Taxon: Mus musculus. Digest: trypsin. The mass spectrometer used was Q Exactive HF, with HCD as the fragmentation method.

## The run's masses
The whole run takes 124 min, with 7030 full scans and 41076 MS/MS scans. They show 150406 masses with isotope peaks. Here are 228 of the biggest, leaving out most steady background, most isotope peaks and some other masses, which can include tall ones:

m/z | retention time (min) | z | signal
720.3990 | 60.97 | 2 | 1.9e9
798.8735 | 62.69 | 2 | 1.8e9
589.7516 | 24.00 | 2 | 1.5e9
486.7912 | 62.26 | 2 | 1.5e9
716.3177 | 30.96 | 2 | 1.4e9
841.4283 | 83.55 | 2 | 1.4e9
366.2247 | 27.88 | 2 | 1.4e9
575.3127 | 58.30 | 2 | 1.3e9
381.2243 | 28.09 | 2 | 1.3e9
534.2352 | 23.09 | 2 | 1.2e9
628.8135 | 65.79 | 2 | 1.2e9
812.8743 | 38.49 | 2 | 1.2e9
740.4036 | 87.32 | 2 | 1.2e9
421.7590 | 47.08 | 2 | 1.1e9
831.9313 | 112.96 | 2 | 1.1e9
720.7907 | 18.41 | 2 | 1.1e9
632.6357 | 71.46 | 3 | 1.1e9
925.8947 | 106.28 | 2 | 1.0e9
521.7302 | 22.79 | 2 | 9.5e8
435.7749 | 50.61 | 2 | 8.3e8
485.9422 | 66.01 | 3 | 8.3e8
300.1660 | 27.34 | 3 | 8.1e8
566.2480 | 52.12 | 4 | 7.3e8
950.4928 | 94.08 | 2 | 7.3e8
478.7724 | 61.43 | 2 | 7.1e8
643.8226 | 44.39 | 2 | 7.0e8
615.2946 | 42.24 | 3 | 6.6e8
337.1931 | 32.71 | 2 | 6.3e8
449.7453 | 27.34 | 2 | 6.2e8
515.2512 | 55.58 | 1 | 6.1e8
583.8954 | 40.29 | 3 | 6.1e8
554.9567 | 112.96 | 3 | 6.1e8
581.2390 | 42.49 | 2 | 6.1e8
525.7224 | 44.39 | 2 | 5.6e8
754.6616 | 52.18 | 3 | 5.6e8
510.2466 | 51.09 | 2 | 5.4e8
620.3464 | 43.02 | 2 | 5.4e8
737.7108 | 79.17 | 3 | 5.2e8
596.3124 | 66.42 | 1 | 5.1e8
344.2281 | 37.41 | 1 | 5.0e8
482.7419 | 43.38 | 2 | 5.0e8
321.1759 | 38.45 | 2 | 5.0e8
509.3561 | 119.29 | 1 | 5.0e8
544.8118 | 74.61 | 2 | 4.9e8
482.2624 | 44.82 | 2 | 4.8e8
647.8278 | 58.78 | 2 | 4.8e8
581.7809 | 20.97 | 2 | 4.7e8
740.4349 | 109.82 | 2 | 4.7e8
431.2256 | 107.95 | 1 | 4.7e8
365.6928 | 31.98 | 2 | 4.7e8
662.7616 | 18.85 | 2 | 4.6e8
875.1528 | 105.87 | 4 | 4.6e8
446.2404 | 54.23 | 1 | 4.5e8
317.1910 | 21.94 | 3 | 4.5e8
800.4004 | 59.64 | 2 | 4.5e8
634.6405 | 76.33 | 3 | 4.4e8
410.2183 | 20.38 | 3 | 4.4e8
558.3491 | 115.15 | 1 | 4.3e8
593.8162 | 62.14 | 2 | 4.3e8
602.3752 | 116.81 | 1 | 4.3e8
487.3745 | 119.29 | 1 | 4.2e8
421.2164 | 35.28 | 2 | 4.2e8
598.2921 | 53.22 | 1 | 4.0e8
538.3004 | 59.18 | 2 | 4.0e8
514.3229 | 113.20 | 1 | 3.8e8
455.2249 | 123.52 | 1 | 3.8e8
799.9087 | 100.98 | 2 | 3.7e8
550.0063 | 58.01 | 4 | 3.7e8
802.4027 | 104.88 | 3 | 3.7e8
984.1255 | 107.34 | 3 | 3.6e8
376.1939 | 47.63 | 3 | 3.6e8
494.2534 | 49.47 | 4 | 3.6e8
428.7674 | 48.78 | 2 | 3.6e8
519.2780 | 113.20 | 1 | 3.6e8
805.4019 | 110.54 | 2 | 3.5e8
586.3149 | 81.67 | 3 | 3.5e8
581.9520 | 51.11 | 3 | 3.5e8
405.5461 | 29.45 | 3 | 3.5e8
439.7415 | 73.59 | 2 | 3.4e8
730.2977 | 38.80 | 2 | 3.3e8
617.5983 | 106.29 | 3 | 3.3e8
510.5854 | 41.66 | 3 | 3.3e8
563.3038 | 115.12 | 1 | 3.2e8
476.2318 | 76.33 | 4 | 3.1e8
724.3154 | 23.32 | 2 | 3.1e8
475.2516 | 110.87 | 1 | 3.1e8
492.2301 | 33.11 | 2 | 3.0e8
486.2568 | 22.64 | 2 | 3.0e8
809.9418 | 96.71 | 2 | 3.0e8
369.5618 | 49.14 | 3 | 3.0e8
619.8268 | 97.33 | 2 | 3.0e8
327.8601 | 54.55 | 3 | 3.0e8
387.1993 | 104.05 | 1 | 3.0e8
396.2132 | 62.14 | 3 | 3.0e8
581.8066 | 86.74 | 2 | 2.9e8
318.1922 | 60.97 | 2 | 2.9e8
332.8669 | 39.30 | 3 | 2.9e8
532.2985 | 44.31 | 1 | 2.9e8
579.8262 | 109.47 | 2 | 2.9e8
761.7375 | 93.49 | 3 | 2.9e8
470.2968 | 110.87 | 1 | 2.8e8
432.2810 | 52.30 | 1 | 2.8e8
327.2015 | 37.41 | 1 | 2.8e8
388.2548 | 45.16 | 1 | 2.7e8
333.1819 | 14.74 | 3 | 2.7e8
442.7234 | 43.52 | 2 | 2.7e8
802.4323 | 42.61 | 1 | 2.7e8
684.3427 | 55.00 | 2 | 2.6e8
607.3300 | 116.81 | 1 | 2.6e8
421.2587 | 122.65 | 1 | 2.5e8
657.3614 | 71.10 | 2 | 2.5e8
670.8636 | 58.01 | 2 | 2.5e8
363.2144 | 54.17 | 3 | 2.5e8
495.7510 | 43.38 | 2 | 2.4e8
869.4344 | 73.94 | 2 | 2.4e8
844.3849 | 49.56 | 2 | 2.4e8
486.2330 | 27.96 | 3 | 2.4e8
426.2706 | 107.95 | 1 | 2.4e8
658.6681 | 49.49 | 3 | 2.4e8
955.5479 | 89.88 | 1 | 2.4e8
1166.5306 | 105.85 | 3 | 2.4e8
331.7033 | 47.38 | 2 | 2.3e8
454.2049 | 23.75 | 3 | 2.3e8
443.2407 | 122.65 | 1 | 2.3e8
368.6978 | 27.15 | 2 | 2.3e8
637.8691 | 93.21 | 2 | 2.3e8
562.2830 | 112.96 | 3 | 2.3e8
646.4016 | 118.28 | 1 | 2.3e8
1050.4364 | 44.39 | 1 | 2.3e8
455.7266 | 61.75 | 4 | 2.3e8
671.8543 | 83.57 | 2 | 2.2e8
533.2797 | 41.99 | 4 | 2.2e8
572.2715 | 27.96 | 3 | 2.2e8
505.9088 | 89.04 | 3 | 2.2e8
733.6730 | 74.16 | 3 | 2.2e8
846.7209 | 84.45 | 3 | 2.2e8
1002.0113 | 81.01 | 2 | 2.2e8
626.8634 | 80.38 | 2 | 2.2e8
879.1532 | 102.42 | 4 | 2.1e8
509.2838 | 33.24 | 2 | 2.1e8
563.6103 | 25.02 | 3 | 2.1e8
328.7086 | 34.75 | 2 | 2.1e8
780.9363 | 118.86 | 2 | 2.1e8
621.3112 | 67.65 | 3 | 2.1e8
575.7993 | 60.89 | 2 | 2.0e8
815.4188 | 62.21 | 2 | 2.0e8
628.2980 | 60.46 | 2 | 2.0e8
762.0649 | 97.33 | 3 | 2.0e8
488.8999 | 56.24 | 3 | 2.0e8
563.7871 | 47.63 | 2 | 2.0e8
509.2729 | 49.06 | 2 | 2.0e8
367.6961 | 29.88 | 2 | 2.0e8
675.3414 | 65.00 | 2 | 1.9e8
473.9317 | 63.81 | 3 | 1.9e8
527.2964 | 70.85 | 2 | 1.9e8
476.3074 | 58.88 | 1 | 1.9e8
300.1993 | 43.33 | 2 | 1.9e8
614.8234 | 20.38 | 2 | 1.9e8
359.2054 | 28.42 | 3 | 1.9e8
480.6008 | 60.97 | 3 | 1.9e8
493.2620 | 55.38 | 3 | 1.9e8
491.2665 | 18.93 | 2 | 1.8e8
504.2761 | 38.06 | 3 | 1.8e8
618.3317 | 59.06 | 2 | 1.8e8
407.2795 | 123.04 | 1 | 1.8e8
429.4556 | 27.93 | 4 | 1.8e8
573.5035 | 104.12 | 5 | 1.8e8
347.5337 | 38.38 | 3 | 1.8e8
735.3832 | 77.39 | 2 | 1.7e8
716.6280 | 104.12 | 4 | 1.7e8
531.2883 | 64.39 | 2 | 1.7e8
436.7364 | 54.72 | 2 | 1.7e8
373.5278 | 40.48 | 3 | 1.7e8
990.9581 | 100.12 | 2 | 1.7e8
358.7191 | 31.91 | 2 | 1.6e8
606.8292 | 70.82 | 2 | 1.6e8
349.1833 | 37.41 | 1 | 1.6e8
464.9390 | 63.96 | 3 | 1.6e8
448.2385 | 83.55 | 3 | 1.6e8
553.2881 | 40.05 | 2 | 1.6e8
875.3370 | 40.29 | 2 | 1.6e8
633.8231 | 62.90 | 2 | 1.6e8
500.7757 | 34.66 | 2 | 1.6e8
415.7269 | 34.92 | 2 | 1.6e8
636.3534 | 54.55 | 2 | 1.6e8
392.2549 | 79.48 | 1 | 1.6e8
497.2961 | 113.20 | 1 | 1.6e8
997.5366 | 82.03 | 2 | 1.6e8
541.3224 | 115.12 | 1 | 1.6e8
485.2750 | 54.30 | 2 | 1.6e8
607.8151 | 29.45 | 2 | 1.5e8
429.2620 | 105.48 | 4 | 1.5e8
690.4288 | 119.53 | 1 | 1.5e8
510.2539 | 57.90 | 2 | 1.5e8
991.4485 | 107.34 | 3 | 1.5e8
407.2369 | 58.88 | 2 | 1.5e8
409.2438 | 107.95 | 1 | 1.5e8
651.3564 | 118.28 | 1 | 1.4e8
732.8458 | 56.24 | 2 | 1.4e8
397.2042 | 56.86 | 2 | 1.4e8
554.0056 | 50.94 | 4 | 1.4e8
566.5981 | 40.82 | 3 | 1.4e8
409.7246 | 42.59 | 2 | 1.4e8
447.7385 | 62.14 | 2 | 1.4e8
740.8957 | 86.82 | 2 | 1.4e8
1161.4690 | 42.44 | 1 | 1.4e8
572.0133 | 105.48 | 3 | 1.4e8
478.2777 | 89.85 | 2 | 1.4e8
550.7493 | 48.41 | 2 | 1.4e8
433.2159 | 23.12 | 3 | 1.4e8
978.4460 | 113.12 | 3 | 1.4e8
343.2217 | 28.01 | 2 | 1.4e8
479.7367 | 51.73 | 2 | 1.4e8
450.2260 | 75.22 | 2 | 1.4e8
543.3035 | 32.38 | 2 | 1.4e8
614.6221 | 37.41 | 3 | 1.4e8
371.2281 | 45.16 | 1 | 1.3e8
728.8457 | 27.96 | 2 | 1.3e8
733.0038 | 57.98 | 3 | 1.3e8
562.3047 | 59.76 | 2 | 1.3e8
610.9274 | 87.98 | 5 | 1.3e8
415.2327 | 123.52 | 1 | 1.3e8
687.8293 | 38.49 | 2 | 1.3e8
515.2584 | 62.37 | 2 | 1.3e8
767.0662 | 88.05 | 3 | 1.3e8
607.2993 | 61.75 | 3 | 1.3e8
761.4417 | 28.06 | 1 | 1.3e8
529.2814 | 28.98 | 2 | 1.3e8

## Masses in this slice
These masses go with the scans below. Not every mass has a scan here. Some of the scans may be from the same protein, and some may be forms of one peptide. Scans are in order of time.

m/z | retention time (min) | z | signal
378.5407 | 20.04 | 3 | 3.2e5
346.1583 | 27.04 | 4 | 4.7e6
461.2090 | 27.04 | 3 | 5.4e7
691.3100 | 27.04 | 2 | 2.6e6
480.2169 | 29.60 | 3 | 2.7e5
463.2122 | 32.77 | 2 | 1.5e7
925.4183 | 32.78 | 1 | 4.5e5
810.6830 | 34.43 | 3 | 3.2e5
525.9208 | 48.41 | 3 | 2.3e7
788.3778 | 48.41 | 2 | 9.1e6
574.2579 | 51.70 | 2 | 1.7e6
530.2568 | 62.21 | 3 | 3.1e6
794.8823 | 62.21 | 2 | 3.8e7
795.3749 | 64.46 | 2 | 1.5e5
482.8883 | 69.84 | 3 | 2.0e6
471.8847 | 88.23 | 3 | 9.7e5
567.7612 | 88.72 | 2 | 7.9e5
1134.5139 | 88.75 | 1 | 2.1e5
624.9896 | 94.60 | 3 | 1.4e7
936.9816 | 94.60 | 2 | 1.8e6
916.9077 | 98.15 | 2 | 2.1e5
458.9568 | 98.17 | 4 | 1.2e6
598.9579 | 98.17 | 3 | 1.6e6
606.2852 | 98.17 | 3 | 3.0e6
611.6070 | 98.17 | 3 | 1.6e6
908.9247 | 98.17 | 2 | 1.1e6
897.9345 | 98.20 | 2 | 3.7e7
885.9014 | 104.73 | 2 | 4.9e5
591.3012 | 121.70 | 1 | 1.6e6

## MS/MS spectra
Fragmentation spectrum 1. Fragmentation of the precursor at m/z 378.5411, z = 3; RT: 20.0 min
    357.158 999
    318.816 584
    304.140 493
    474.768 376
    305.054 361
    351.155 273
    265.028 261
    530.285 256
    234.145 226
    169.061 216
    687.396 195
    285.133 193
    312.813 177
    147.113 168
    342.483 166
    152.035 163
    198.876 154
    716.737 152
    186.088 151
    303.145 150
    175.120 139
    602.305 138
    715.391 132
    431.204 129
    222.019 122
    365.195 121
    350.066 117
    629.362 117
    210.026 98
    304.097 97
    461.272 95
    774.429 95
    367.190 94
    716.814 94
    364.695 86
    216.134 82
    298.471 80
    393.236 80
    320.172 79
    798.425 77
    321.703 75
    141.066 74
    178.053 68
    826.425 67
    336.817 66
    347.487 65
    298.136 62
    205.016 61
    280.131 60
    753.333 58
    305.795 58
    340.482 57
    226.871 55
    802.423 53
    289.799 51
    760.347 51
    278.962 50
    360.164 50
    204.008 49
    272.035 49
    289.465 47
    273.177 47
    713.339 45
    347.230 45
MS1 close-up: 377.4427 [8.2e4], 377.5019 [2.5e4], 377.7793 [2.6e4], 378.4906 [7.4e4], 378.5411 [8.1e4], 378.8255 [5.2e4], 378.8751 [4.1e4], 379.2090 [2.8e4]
Annotated peaks: y1 +K (147.113); y2 +S (234.145); y3 +L (347.230); y5 +GG (461.272); y7 +PA (629.362); y8 2+ +R (393.236); y9 2+ +Y (474.768); b2 +GQ (186.088); b5 +YRP (602.305); y2-H2O (216.134); y10-NH3 2+ (530.285); b2-NH3 (169.061); b7-NH3 (713.339)
First choice: GQYRPAGGLSK, very strong
From: Dentin matrix acidic phosphoprotein 1 (Dmp1, O55188)

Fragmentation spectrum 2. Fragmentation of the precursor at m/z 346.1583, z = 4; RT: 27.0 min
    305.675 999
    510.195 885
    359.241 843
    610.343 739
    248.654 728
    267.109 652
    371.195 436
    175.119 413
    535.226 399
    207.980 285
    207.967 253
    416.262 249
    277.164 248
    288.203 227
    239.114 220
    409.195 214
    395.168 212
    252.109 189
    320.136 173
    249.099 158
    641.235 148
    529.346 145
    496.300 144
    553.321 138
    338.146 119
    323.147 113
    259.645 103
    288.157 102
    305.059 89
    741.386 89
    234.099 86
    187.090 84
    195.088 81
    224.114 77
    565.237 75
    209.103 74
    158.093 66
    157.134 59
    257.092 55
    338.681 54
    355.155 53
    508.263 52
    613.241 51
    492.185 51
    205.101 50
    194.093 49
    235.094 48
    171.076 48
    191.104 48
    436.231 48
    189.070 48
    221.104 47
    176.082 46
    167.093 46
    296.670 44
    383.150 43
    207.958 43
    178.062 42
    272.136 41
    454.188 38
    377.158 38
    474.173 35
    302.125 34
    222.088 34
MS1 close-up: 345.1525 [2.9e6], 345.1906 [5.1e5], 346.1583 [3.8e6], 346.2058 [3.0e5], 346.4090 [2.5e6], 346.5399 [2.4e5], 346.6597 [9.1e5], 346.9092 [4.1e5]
Annotated peaks: y1 +R (175.119); y2 +I (288.203); y3 +A (359.241); y4 +H (496.300); y4 2+ (248.654); y5 +G (553.321); y5 2+ (277.164); y6 +G (610.343); y6 2+ (305.675); y7 +M (741.386); y7 2+ (371.195); b2 +HE (267.109); b3 +A (338.146); b4 +G (395.168); b5 +D (510.195); b6 +M (641.235); y1-NH3 (158.093); b2-H2O (249.099); b3-H2O (320.136); b4-H2O (377.158); b5-H2O (492.185); a2 (239.114); a6 (613.241); GH-CO internal (167.093); MG internal (189.070); GH internal (195.088); HA internal (209.103); GGH internal (252.109); GGHA internal (323.147); MGGH internal (383.150)
First choice: HEAGDMMGGHAIR, very strong
From: Cathepsin B (Ctsb, P10605)

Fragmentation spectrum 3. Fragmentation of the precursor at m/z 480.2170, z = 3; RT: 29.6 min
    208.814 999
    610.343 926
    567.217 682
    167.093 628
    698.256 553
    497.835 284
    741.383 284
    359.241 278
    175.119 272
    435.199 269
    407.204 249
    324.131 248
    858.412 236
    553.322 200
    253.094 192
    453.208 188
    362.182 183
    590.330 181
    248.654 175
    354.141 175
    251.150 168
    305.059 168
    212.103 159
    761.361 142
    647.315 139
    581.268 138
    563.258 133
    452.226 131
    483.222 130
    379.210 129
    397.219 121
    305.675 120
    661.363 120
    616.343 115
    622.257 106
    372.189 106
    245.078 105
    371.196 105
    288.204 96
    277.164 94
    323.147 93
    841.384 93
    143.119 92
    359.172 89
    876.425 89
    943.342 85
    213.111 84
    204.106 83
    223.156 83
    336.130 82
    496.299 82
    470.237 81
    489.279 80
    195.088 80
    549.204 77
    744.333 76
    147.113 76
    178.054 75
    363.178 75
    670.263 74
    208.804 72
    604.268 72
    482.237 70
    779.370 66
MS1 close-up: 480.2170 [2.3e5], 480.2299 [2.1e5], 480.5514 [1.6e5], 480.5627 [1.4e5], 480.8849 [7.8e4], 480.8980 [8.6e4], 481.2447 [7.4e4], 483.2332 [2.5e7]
Compared with scan 2, this peptide measures about 57.03 Da heavier. The peaks in common include scan 2's y4, y4 2+, y5, y5 2+, y6, y6 2+, y7 and y7 2+. Moved by the same mass: that scan's b2 to 324.131, b5 to 567.217, b6 to 698.256.
Annotated peaks: y1 +R (175.119); y2 +I (288.204); y3 +A (359.241); y4 +H (496.299); y4 2+ (248.654); y5 +G (553.322); y5 2+ (277.164); y6 +G (610.343); y6 2+ (305.675); y7 +M (741.383); y7 2+ (371.196); b1 +[+57.0215]-H (195.088); b2 +E (324.131); b5 +AGD (567.217); b6 +M (698.256); b9 +MGG (943.342); b5-H2O (549.204); a1 (167.093); a6 (670.263); GGHA internal (323.147); GHAI internal (379.210)
First choice: [+57.0215]-HEAGDMMGGHAIR, weak; else H[+57.0215]EAGDMMGGHAIR, very weak
Positional isomers that this scan does not fully resolve.
From: Cathepsin B (Ctsb, P10605)

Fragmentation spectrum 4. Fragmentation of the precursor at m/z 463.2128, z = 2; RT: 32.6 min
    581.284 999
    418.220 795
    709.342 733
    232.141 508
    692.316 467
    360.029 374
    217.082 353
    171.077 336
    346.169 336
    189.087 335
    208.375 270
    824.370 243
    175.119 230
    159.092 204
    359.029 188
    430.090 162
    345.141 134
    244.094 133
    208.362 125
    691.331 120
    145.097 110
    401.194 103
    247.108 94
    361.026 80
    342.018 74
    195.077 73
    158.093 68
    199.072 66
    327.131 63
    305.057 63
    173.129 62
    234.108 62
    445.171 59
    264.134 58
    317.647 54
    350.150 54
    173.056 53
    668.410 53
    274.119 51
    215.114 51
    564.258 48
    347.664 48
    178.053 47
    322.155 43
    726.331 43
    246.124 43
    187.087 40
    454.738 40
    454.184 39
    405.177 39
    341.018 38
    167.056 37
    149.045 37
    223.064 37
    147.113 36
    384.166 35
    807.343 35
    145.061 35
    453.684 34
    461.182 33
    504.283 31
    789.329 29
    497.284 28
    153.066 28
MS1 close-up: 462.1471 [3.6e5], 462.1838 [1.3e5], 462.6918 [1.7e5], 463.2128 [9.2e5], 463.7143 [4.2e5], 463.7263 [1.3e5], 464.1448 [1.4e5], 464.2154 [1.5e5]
Annotated peaks: y1 +R (175.119); y2 +G (232.141); y3 +W (418.220); y4 +Y (581.284); y5 +Q (709.342); y6 +D (824.370); b2 +TD (217.082); b3 +Q (345.141); y1-NH3 (158.093); y2-NH3 (215.114); y3-NH3 (401.194); y4-NH3 (564.258); y5-NH3 (692.316); y6-NH3 (807.343); b2-H2O (199.072); b3-H2O (327.131); a2 (189.087); DQ internal (244.094); YW-CO internal (322.155); YW internal (350.150); immonium W (159.092)
First choice: TDQYWGR, very strong
From: Cathepsin B (Ctsb, P10605)

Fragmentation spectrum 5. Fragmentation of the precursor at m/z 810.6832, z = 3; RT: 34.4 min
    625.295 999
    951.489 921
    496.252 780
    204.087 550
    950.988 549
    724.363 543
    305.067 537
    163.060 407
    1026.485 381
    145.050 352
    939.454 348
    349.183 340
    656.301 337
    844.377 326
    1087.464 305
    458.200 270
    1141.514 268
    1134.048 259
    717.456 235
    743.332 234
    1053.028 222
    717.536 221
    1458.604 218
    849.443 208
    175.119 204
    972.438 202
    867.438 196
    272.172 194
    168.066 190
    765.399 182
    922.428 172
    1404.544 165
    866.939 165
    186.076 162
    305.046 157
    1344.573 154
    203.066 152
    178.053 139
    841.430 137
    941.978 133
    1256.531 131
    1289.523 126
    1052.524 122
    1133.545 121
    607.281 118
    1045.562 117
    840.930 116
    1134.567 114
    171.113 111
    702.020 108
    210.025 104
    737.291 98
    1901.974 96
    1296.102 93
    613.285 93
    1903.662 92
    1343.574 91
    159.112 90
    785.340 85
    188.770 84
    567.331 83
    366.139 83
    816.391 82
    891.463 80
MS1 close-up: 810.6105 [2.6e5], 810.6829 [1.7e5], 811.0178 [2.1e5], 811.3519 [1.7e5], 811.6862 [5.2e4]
Annotated peaks: y1 +R (175.119); y3 +SS (349.183); y4 +F (496.252); y5 +E (625.295); y6 +V (724.363); y8 +QS (939.454); y9 +S (1026.485); y10 +D (1141.514); y11 +D (1256.531); y12 +S (1343.574); y13 +D (1458.604); b4 (458.200); b6 +PT (656.301); b7 +S (743.332); b8 +T (844.377); b9 +Q (972.438); b10 +D (1087.464); b12 +SD (1289.523); b13 +D (1404.544); y5-H2O (607.281); y8-NH3 (922.428); b14-H2O 2+ (737.291); DS internal (203.066)
First choice: GDREPTSTQDSDDSQSVEFSSR, very strong
From: a variant or close relative of Dentin matrix acidic phosphoprotein 1 (Dmp1, O55188)

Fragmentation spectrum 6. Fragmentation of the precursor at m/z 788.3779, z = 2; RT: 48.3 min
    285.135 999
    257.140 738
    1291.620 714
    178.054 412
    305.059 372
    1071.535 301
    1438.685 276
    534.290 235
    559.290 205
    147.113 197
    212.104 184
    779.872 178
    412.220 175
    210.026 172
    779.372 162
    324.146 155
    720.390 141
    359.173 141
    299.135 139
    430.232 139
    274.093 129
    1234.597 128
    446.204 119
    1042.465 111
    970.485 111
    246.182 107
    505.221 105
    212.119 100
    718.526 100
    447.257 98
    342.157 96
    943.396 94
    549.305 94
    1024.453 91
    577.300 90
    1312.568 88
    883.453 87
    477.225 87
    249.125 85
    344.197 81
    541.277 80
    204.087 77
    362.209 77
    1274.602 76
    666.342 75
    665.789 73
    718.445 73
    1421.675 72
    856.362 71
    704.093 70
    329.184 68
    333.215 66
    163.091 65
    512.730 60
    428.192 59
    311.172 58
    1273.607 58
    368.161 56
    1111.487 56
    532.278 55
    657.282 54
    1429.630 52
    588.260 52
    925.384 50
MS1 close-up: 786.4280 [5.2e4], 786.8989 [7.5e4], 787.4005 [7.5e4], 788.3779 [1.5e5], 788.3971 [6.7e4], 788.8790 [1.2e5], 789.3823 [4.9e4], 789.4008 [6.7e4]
Annotated peaks: y1 +K (147.113); y2 +V (246.182); y3 +S (333.215); y4 +N (447.257); y5 +S (534.290); y7 +SV (720.390); y8 +Y (883.453); y9 +S (970.485); y10 +T (1071.535); y11 +Y (1234.597); y12 +G (1291.620); y13 +F (1438.685); b2 +HF (285.135); b3 +G (342.157); b4 +Y (505.221); b7 +TSY (856.362); b8 +S (943.396); b9 +V (1042.465); b12 2+ +SNS (665.789); b13 +V (1429.630); y4-NH3 (430.232); y12-H2O (1273.607); y12-NH3 (1274.602); b3-H2O (324.146); b5-H2O (588.260); b8-H2O (925.384); b9-H2O (1024.453); b9-H2O 2+ (512.730); b10-H2O (1111.487); b12-H2O (1312.568); b12-NH3 2+ (657.282); a2 (257.140); a4 (477.225); precursor-H2O 2+ (779.372); FGY internal (368.161); precursor-H2O 2+ M+1 (779.872)
First choice: HFGYTSYSVSNSVK, very strong
From: Cathepsin B (Ctsb, P10605)

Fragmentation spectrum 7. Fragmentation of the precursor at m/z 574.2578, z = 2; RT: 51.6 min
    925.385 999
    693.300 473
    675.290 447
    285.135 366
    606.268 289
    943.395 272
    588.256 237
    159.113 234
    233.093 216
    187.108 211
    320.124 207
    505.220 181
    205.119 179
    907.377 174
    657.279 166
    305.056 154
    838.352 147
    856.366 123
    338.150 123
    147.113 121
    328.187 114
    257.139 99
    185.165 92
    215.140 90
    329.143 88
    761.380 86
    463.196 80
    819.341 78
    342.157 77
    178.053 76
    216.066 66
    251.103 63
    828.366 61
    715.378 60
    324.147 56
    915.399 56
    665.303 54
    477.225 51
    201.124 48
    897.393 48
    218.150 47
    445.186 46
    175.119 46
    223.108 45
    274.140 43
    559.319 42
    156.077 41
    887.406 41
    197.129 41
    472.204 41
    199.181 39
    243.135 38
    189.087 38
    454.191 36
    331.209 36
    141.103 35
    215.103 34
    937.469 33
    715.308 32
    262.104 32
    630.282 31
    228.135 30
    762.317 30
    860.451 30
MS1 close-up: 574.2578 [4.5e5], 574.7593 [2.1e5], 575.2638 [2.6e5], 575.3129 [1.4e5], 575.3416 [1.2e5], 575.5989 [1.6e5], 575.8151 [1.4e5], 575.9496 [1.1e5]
Against scan 6, this peptide measures about 428.24 Da lighter. Shared peaks include that scan's b2, b3, b4, b7 and b8.
Annotated peaks: y2 +VS (205.119); b2 +HF (285.135); b3 +G (342.157); b4 +Y (505.220); b5 +T (606.268); b6 +S (693.300); b7 +Y (856.366); b8 +S (943.395); b8 2+ (472.204); y2-H2O (187.108); y3-H2O (274.140); b3-H2O (324.147); b5-H2O (588.256); b6-H2O (675.290); b6-H2O 2+ (338.150); b7-H2O (838.352); b8-H2O (925.385); b8-H2O 2+ (463.196); a2 (257.139); a4 (477.225); a6 (665.303); a7 (828.366); a8 (915.399); TS internal (189.087); SY-CO internal (223.108); SY-H2O internal (233.093); SY internal (251.103)
First choice: HFGYTSYSVS, very strong
From: Cathepsin B (Ctsb, P10605)

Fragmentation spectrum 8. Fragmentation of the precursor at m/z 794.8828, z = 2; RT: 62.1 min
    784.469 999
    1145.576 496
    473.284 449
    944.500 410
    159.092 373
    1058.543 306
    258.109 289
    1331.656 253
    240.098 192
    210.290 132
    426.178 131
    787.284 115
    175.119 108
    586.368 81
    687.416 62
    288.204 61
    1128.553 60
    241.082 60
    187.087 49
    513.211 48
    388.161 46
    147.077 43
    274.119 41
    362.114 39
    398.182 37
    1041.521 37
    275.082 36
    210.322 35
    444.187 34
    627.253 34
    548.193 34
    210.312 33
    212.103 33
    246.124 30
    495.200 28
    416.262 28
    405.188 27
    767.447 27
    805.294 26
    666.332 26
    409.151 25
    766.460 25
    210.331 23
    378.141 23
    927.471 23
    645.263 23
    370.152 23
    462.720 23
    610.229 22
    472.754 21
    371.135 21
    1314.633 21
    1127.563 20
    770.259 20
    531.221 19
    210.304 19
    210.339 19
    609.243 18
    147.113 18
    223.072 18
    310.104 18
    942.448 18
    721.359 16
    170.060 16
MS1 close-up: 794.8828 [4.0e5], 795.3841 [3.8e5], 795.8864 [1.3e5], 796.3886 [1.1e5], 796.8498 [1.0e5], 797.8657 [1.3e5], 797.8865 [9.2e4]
Annotated peaks: y1 +R (175.119); y2 +I (288.204); y3 +Q (416.262); y4 +G (473.284); y5 +I (586.368); y6 +T (687.416); y7 +P (784.469); y8 +C[+57.0215] (944.500); y8 2+ (472.754); y9 +N (1058.543); y10 +S (1145.576); y11 +W (1331.656); y11 2+ (666.332); b2 +EQ (258.109); b3 +W (444.187); b4 +S (531.221); b5 +N (645.263); b6 +C[+57.0215] (805.294); y7-H2O (766.460); y7-NH3 (767.447); y8-NH3 (927.471); y9-NH3 (1041.521); y10-H2O (1127.563); y10-NH3 (1128.553); y11-NH3 (1314.633); y12-H2O 2+ (721.359); b2-H2O (240.098); b2-NH3 (241.082); b3-H2O (426.178); b4-H2O (513.211); b5-H2O (627.253); b6-H2O (787.284); WS-CO internal (246.124); WS internal (274.119); NC[+57.0215] internal (275.082); SNC[+57.0215] internal (362.114); WSN-H2O internal (370.152); WSN internal (388.161); WSNC[+57.0215] internal (548.193); immonium W (159.092)
First choice: EQWSNC[+57.0215]PTIGQIR, very strong
From: Cathepsin B (Ctsb, P10605)

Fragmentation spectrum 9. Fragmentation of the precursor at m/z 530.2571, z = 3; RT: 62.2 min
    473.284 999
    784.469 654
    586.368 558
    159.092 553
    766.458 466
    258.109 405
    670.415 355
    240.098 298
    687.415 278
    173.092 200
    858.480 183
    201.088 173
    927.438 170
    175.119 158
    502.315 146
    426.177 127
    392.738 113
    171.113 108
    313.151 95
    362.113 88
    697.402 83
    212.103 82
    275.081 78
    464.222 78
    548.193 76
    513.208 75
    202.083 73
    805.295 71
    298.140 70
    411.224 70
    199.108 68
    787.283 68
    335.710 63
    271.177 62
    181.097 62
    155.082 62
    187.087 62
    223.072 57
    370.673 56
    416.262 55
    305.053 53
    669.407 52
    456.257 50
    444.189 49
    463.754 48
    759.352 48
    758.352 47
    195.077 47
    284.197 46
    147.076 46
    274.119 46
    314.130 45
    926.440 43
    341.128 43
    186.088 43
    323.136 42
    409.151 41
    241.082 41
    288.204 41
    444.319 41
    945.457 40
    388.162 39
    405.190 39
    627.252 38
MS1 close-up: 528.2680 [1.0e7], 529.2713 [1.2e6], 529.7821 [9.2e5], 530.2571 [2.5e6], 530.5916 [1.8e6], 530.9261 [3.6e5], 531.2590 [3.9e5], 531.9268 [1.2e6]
Same neutral mass as scan 8, in a different charge state and at about the same time. The peaks in common include that scan's b6, y1, y2, y3, y4, y5, y6 and y7.
Annotated peaks: y1 +R (175.119); y2 +I (288.204); y3 +Q (416.262); y4 +G (473.284); y5 +I (586.368); y6 +T (687.415); y7 +P (784.469); y7 2+ (392.738); b2 +EQ (258.109); b3 +W (444.189); b6 +SNC[+57.0215] (805.295); y2-NH3 (271.177); y4-NH3 (456.257); y6-H2O (669.407); y7-H2O (766.458); b2-H2O (240.098); b2-NH3 (241.082); b3-H2O (426.177); b4-H2O (513.208); b5-H2O (627.252); b6-H2O (787.283); IG internal (171.113); PT-H2O internal (181.097); GQ internal (186.088); PT internal (199.108); SN internal (202.083); WS internal (274.119); NC[+57.0215] internal (275.081); SNC[+57.0215] internal (362.113); WSN internal (388.162); WSNC[+57.0215] internal (548.193); immonium W (159.092)
First choice: EQWSNC[+57.0215]PTIGQIR, very strong
From: Cathepsin B (Ctsb, P10605)

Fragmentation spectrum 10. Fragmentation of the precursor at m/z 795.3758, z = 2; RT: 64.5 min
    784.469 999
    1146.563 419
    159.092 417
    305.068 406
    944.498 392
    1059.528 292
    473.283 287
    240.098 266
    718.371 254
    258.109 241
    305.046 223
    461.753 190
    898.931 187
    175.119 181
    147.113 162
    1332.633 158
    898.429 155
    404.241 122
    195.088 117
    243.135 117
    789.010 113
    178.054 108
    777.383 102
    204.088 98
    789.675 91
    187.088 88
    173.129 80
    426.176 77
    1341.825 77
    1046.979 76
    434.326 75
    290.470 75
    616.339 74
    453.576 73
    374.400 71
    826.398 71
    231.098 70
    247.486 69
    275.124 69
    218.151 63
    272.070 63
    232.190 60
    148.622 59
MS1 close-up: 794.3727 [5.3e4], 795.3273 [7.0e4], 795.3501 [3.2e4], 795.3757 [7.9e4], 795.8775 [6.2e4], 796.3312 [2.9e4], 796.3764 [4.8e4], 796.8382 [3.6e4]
Relative to scan 8, the neutral mass is about 0.99 Da heavier. Shared peaks include that scan's b2, y1, y4, y7 and y8. Moved by the same mass: that scan's y9 to 1059.528, y10 to 1146.563, y11 to 1332.633.
Annotated peaks: y1 +R (175.119); y4 +GQI (473.283); y7 +PTI (784.469); y8 +C[+57.0215] (944.498); y9 +N[+0.9840] (1059.528); y10 +S (1146.563); y11 +W (1332.633); b2 +EQ (258.109); b2-H2O (240.098); b3-H2O (426.176); immonium W (159.092)
First choice: EQWSN[+0.9840]C[+57.0215]PTIGQIR, very strong
From: Cathepsin B (Ctsb, P10605)

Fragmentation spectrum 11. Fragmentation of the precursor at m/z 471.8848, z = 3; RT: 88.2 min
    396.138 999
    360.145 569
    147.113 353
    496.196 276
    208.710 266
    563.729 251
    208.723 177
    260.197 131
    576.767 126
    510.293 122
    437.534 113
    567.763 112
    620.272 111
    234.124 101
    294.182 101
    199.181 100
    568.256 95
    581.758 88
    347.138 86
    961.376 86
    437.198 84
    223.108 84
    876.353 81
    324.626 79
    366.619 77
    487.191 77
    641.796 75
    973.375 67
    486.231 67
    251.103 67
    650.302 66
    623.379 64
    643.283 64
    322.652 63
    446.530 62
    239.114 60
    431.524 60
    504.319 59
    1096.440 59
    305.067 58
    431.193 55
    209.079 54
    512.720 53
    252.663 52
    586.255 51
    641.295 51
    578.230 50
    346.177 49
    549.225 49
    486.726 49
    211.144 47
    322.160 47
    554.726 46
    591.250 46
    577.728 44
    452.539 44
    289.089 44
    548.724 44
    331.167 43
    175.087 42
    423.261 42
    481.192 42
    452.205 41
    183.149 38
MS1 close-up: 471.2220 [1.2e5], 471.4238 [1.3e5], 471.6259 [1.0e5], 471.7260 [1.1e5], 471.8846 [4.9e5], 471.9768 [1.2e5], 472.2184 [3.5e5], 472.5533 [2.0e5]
Annotated peaks: y1 +K (147.113); y2 +L (260.197); y3 +Y (423.261); y4 +S (510.293); y5 +I (623.379); y9 2+ (576.767); y10 2+ +F (650.302); y8-H2O 2+ (486.231); y8-NH3 2+ (486.726); y9-H2O 2+ (567.763); y9-NH3 2+ (568.256); y10-H2O 2+ (641.295); b8-H2O (973.375); a2 (234.124); y10-H2O 2+ M+1 (641.796)
First choice: NFYNVDISYLK with a calcium ion in place of two protons (+37.947 Da) (unlocalised), strong
From: Cathepsin B (Ctsb, P10605)

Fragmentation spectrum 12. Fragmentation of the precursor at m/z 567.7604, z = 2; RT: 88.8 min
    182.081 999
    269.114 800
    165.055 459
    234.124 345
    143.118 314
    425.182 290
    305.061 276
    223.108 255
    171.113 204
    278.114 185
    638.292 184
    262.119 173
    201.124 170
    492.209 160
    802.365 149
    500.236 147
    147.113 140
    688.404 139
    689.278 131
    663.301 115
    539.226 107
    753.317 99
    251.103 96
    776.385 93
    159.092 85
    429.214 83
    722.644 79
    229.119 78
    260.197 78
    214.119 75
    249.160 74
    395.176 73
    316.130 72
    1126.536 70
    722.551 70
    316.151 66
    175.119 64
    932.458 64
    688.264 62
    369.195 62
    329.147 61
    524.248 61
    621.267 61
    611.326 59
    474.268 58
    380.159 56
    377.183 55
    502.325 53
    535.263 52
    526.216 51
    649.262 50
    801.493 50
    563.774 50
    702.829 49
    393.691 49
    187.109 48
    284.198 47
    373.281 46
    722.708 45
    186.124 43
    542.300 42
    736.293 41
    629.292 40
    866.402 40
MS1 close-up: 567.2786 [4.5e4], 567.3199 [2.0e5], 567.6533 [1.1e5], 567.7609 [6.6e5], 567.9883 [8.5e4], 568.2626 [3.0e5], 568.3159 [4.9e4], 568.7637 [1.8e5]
Annotated peaks: y1 +Y (182.081); y2 +S (269.114); b2 +NF (262.119); b3 +Y (425.182); b4 +N (539.226); b5 +V (638.292); b6 +D (753.317); b7 +I (866.402); y2-H2O (251.103); b5-NH3 (621.267); b6-NH3 (736.293); a2 (234.124); DIS internal (316.151); NVD internal (329.147); YNV internal (377.183); YNVD internal (492.209); FYNV internal (524.248)
First choice: NFYNVDISY, very strong
From: Cathepsin B (Ctsb, P10605)

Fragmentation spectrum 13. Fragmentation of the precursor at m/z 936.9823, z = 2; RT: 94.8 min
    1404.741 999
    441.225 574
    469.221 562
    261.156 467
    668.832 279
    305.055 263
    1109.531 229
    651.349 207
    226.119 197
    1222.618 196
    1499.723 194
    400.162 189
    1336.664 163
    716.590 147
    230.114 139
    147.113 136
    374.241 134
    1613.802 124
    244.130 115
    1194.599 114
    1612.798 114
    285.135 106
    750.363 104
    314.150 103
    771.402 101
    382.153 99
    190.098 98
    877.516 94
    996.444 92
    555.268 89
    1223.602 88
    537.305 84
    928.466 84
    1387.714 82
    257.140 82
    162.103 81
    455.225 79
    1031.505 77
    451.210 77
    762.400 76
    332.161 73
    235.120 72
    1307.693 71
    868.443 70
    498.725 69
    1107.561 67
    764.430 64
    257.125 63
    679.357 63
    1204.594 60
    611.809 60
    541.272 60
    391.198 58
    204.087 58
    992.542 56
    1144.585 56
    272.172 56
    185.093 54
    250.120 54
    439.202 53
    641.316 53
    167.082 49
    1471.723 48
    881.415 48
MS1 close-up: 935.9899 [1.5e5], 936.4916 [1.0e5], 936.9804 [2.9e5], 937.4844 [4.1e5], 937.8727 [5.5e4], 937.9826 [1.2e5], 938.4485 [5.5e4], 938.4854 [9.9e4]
Annotated peaks: y1 +K (147.113); y2 +N (261.156); y3 +I (374.241); y4 +Y (537.305); y5 +N (651.349); y6 +I (764.430); y7 +L (877.516); y8 +D (992.542); y9 +D (1107.561); y10 +S (1194.599); y11 +L (1307.693); y12 +P (1404.741); y13 2+ +H (771.402); b2 +PS (185.093); b3 +F (332.161); b4 +H (469.221); b6 +PL (679.357); b8 +SD (881.415); b9 +D (996.444); b9 2+ (498.725); b10 +L (1109.531); b10 2+ (555.268); b11 +I (1222.618); b11 2+ (611.809); b12 +N (1336.664); b12 2+ (668.832); b13 +Y (1499.723); b13 2+ (750.363); b14 +I (1612.798); y2-NH3 (244.130); y12-NH3 (1387.714); y13-H2O 2+ (762.400); b2-H2O (167.082); b3-H2O (314.150); b4-H2O (451.210); b11-H2O (1204.594); a4 (441.225); a13 (1471.723); precursor-NH3 2+ (928.466); HP internal (235.120); FH-CO internal (257.140); FH internal (285.135); INY internal (391.198); PLSDDL internal (641.316); b14 M+1 (1613.802)
First choice: PSFHPLSDDLINYINK, very strong
From: Cathepsin B (Ctsb, P10605)

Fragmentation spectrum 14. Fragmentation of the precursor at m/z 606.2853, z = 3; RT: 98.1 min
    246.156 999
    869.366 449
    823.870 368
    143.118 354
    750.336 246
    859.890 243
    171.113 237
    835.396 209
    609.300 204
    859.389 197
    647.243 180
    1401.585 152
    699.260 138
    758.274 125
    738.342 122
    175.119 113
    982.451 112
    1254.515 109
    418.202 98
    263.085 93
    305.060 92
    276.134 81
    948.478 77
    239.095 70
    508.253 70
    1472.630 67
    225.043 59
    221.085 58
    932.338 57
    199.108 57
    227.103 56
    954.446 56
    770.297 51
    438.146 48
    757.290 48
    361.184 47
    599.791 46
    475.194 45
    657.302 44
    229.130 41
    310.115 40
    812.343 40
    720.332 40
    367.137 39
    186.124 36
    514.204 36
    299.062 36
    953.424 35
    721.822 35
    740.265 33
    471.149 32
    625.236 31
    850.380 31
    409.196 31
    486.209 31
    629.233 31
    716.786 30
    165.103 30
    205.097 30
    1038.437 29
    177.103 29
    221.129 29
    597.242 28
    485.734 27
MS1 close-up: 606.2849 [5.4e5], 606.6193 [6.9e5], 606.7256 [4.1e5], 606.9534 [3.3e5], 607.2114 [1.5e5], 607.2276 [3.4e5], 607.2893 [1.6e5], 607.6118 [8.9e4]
Annotated peaks: y1 +R (175.119); y2 +A (246.156); y3 +D (361.184); y4 +F (508.253); y5 +T (609.300); y6 +E (738.342); y7 +P (835.396); y7 2+ (418.202); y8 +L (948.478); y11 2+ +D[+21.9819]ID (657.302); y12 2+ +E (721.822); y13 2+ +G (750.336); y14 2+ +F (823.870); y15 2+ +A (859.389); b2 +VA (171.113); b8 (869.366); b9 +L (982.451); y2-NH3 (229.130); y6-H2O (720.332); y7-H2O 2+ (409.196); y15-H2O 2+ (850.380); a2 (143.118); FG-CO internal (177.103); PE-CO internal (199.108); FG internal (205.097); PE internal (227.103); AFG internal (276.134); FGED[+21.9819] internal (471.149); y15 2+ M+1 (859.890)
First choice: VAFGEDIDLPETFDAR with a sodium ion in place of a proton (+21.982 Da); the site is not settled, strong
From: Cathepsin B (Ctsb, P10605)

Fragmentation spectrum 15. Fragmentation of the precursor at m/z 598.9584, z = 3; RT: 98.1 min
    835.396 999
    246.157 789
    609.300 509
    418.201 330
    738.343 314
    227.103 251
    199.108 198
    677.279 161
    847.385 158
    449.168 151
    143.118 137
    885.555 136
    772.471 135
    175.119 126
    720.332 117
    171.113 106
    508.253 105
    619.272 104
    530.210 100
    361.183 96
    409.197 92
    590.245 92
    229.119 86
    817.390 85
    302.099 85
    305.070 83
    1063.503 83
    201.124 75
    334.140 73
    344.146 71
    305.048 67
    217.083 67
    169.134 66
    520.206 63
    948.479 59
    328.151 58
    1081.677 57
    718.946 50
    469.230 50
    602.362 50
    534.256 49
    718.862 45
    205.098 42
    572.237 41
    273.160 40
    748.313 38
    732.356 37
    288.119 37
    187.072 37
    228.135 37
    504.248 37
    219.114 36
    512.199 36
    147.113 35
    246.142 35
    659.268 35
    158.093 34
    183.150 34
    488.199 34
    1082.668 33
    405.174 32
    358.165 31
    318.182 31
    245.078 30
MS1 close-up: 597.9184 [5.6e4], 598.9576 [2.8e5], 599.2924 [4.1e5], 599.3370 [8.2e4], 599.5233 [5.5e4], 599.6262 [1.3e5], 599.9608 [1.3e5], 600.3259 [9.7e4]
Relative to scan 14, this peptide measures about 21.98 Da lighter. The peaks in common include scan 14's y2, y3, y4, y5, y6, y7, y7 2+ and y8. Shifted by that mass: scan 14's b8 to 847.385.
Annotated peaks: y1 +R (175.119); y2 +A (246.157); y3 +D (361.183); y4 +F (508.253); y5 +T (609.300); y6 +E (738.343); y7 +P (835.396); y7 2+ (418.201); y8 +L (948.479); y9 +D (1063.503); b2 +VA (171.113); b3 +F (318.182); b5 +GE (504.248); b6 +D (619.272); b7 +I (732.356); b8 +D (847.385); y1-NH3 (158.093); y6-H2O (720.332); y7-H2O (817.390); y7-H2O 2+ (409.197); a2 (143.118); GE internal (187.072); PE-CO internal (199.108); DI-CO internal (201.124); FG internal (205.098); ED-CO internal (217.083); AF internal (219.114); PE internal (227.103); DI internal (229.119); ED internal (245.078); GED internal (302.099); PET internal (328.151); FGE internal (334.140); DID internal (344.146); FGED internal (449.168); PETFD internal (590.245)
First choice: VAFGEDIDLPETFDAR, very strong
From: Cathepsin B (Ctsb, P10605)

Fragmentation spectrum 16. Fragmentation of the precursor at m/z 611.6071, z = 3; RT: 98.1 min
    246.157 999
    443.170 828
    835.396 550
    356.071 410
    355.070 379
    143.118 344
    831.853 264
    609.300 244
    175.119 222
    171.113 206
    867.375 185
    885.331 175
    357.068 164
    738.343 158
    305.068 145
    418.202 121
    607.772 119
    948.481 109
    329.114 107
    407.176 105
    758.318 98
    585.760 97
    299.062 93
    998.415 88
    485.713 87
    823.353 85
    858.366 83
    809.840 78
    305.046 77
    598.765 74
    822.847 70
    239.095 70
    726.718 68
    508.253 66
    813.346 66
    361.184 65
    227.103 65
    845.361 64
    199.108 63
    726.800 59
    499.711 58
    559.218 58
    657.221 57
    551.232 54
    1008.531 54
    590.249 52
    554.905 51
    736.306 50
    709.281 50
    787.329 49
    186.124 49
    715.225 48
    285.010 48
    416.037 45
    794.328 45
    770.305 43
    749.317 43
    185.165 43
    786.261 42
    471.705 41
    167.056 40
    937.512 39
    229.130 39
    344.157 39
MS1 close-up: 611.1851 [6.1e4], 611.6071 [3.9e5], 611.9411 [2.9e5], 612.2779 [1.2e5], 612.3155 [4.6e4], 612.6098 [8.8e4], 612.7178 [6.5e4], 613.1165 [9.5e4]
Relative to scan 15, the neutral mass is about 37.95 Da heavier. The peaks in common include that scan's y2, y3, y4, y5, y6, y7, y7 2+ and y8. Moved by the same mass: that scan's b6 to 657.221, b7 to 770.305, b8 to 885.331.
Annotated peaks: y1 +R (175.119); y2 +A (246.157); y3 +D (361.184); y4 +F (508.253); y5 +T (609.300); y6 +E (738.343); y7 +P (835.396); y7 2+ (418.202); y8 +L (948.481); y13 2+ (758.318); y14 2+ +F (831.853); y14 3+ (554.905); y15 2+ +A (867.375); b2 +VA (171.113); b6 (657.221); b7 +I (770.305); b8 +D (885.331); b9 +L (998.415); y2-NH3 (229.130); y3-NH3 (344.157); y13-H2O 2+ (749.317); y14-H2O 2+ (822.847); y15-H2O 2+ (858.366); a2 (143.118); PE-CO internal (199.108); PE internal (227.103); PETFD internal (590.249); y14-H2O 2+ M+1 (823.353)
First choice: VAFGEDIDLPETFDAR with a calcium ion in place of two protons (+37.947 Da); the site is not settled, strong
From: Cathepsin B (Ctsb, P10605)

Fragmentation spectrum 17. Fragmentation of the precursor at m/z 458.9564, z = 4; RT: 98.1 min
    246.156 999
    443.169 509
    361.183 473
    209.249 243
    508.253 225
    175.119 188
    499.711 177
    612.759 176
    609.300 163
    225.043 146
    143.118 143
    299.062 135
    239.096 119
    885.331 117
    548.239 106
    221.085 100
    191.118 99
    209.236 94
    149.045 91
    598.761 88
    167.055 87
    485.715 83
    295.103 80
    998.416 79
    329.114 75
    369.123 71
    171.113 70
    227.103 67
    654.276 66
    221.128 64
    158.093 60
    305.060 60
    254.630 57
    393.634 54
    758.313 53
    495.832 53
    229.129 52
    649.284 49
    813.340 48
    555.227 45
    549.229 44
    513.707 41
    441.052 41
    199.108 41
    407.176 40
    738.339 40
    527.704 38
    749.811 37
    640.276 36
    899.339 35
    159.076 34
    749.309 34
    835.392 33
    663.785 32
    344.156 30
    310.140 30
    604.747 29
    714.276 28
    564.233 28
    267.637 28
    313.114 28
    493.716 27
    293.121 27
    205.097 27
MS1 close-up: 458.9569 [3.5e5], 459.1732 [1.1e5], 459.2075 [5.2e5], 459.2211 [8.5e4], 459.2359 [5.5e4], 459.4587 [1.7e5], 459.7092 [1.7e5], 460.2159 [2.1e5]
The same neutral mass as scan 16, in a different charge state and at about the same time. Shared peaks include scan 16's y1, y2, y3, y4, y5, y6, y7 and y13 2+.
Annotated peaks: y1 +R (175.119); y2 +A (246.156); y3 +D (361.183); y4 +F (508.253); y4 2+ (254.630); y5 +T (609.300); y6 +E (738.339); y7 +P (835.392); y13 2+ (758.313); b2 +VA (171.113); b8 (885.331); b9 +L (998.416); y1-NH3 (158.093); y2-NH3 (229.129); y3-NH3 (344.156); y13-H2O 2+ (749.309); y13-NH3 2+ (749.811); a2 (143.118); PE-CO internal (199.108); FG internal (205.097); PE internal (227.103)
First choice: VAFGEDIDLPETFDAR with a calcium ion in place of two protons (+37.947 Da) (unlocalised), strong
From: Cathepsin B (Ctsb, P10605)

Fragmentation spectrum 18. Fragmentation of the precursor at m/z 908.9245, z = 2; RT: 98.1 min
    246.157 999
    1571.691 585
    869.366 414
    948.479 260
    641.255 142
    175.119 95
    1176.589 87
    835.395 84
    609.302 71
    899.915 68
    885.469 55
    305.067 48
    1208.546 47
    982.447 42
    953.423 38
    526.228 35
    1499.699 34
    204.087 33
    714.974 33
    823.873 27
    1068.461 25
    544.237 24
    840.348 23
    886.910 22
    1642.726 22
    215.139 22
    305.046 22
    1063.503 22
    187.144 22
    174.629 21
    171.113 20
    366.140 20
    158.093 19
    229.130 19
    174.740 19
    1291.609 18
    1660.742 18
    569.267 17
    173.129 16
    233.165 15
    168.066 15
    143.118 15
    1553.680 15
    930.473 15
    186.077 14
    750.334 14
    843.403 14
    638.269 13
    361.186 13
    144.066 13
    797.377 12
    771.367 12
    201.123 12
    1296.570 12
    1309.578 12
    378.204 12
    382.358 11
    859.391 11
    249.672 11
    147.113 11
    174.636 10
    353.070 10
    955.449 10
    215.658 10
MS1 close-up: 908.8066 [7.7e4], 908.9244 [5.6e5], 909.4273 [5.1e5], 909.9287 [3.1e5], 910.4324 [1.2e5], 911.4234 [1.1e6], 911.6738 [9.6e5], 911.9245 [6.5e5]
The same neutral mass as scan 14, in a different charge state and at about the same time. A modification may sit on another residue here, which would move the fragments between the two sites. Recurring here: scan 14's y2, y3, y5, y7, y8, y13 2+, y14 2+ and y15 2+.
Annotated peaks: y1 +R (175.119); y2 +A (246.157); y3 +D (361.186); y5 +TF (609.302); y7 +PE (835.395); y8 +L (948.479); y9 +D (1063.503); y10 +I (1176.589); y11 +D (1291.609); y13 2+ +GE[+21.9819] (750.334); y14 2+ +F (823.873); y15 2+ +A (859.391); b2 +VA (171.113); b5 +FGE[+21.9819] (526.228); b6 +D (641.255); b8 +ID (869.366); b9 +L (982.447); b11 +PE (1208.546); b14 +TFD (1571.691); b15 +A (1642.726); y1-NH3 (158.093); y2-NH3 (229.130); y8-H2O (930.473); b14-H2O (1553.680); a2 (143.118); precursor-H2O 2+ (899.915)
First choice: VAFGEDIDLPETFDAR plus a sodium ion in place of a proton (+21.982 Da), site not determined, strong
From: Cathepsin B (Ctsb, P10605)

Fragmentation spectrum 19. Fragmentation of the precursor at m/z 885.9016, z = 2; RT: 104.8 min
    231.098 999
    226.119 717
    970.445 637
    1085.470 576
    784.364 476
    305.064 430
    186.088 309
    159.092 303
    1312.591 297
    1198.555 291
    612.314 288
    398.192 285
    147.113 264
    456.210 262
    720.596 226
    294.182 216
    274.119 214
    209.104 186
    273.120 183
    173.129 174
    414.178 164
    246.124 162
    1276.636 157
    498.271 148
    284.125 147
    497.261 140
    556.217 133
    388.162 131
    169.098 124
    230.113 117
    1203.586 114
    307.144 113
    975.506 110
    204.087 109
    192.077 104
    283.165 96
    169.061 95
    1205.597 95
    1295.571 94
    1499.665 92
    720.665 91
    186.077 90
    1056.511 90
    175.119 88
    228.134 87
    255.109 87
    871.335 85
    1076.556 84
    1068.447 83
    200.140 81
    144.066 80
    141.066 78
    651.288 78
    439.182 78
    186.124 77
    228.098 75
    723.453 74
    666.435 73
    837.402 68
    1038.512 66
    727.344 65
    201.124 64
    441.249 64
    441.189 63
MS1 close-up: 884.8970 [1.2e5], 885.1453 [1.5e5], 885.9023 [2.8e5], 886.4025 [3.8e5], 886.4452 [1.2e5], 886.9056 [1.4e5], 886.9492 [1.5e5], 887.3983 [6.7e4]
Annotated peaks: y1 +K (147.113); y2 +F (294.182); y3 +F (441.249); y4 +G (498.271); y5 +N (612.314); y6 +D (727.344); y7 +G (784.364); y8 +W (970.445); y9 +D (1085.470); y10 +L (1198.555); y11 +N (1312.591); b2 +AN (186.088); b3 +S (273.120); y9-NH3 (1068.447); y11-NH3 (1295.571); b2-NH3 (169.061); b3-H2O (255.109); b4-H2O (441.189); b5-NH3 (556.217); NL-CO internal (200.140); NL internal (228.134); SW-CO internal (246.124); SW internal (274.119); NSW internal (388.162); immonium W (159.092)
First choice: ANSWNLDWGDNGFFK, very strong
From: Cathepsin B (Ctsb, P10605)

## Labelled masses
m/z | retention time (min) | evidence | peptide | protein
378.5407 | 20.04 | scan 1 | GQYRPAGGLSK | Dmp1
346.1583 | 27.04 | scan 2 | HEAGDMMGGHAIR | Ctsb
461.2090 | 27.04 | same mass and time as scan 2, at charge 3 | HEAGDMMGGHAIR | Ctsb
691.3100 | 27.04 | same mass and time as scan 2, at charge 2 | HEAGDMMGGHAIR | Ctsb
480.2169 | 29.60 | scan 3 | [+57.0215]-HEAGDMMGGHAIR (site uncertain) | Ctsb
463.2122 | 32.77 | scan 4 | TDQYWGR | Ctsb
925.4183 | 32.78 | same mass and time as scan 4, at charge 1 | TDQYWGR | Ctsb
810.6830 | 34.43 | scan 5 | GDREPTSTQDSDDSQSVEFSSR | a variant or close relative of Dmp1
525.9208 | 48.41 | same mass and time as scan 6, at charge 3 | HFGYTSYSVSNSVK | Ctsb
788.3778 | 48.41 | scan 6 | HFGYTSYSVSNSVK | Ctsb
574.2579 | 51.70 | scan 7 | HFGYTSYSVS | Ctsb
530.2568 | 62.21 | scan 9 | EQWSNC[+57.0215]PTIGQIR | Ctsb
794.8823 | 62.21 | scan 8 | EQWSNC[+57.0215]PTIGQIR | Ctsb
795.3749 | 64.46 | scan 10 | EQWSN[+0.9840]C[+57.0215]PTIGQIR | Ctsb
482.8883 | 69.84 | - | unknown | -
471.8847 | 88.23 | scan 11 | NFYNVDISYLK + a calcium ion in place of two protons (+37.947 Da) (site open) | Ctsb
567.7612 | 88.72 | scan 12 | NFYNVDISY | Ctsb
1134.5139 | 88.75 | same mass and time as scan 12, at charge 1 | NFYNVDISY | Ctsb
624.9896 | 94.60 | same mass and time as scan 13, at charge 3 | PSFHPLSDDLINYINK | Ctsb
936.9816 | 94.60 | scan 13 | PSFHPLSDDLINYINK | Ctsb
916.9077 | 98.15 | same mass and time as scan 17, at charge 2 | VAFGEDIDLPETFDAR + a calcium ion in place of two protons (+37.947 Da) (site open) | Ctsb
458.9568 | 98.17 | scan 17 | VAFGEDIDLPETFDAR with a calcium ion in place of two protons (+37.947 Da) (unlocalised) | Ctsb
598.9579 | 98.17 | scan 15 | VAFGEDIDLPETFDAR | Ctsb
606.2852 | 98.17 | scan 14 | VAFGEDIDLPETFDAR + a sodium ion in place of a proton (+21.982 Da) (site open) | Ctsb
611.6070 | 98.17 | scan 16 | VAFGEDIDLPETFDAR with a calcium ion in place of two protons (+37.947 Da); the site is not settled | Ctsb
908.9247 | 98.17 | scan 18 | VAFGEDIDLPETFDAR + a sodium ion in place of a proton (+21.982 Da) (site open) | Ctsb
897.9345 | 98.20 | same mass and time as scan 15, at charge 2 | VAFGEDIDLPETFDAR | Ctsb
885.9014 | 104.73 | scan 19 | ANSWNLDWGDNGFFK | Ctsb
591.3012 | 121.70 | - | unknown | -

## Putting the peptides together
- Scans 1 and 5: 2 peptides of Dentin matrix acidic phosphoprotein 1 (Dmp1, O55188) or of its close relatives.
- Scans 2, 3, 4, 6, 7, 8, 9, 10, 11, 12, 13, 14, 15, 16, 17, 18 and 19: 10 peptides of Cathepsin B (Ctsb, P10605). These scans cover residues 21-36, 46-56, 72-100, 224-237, 269-281, 297-311 and 332-338 of its 339 residues.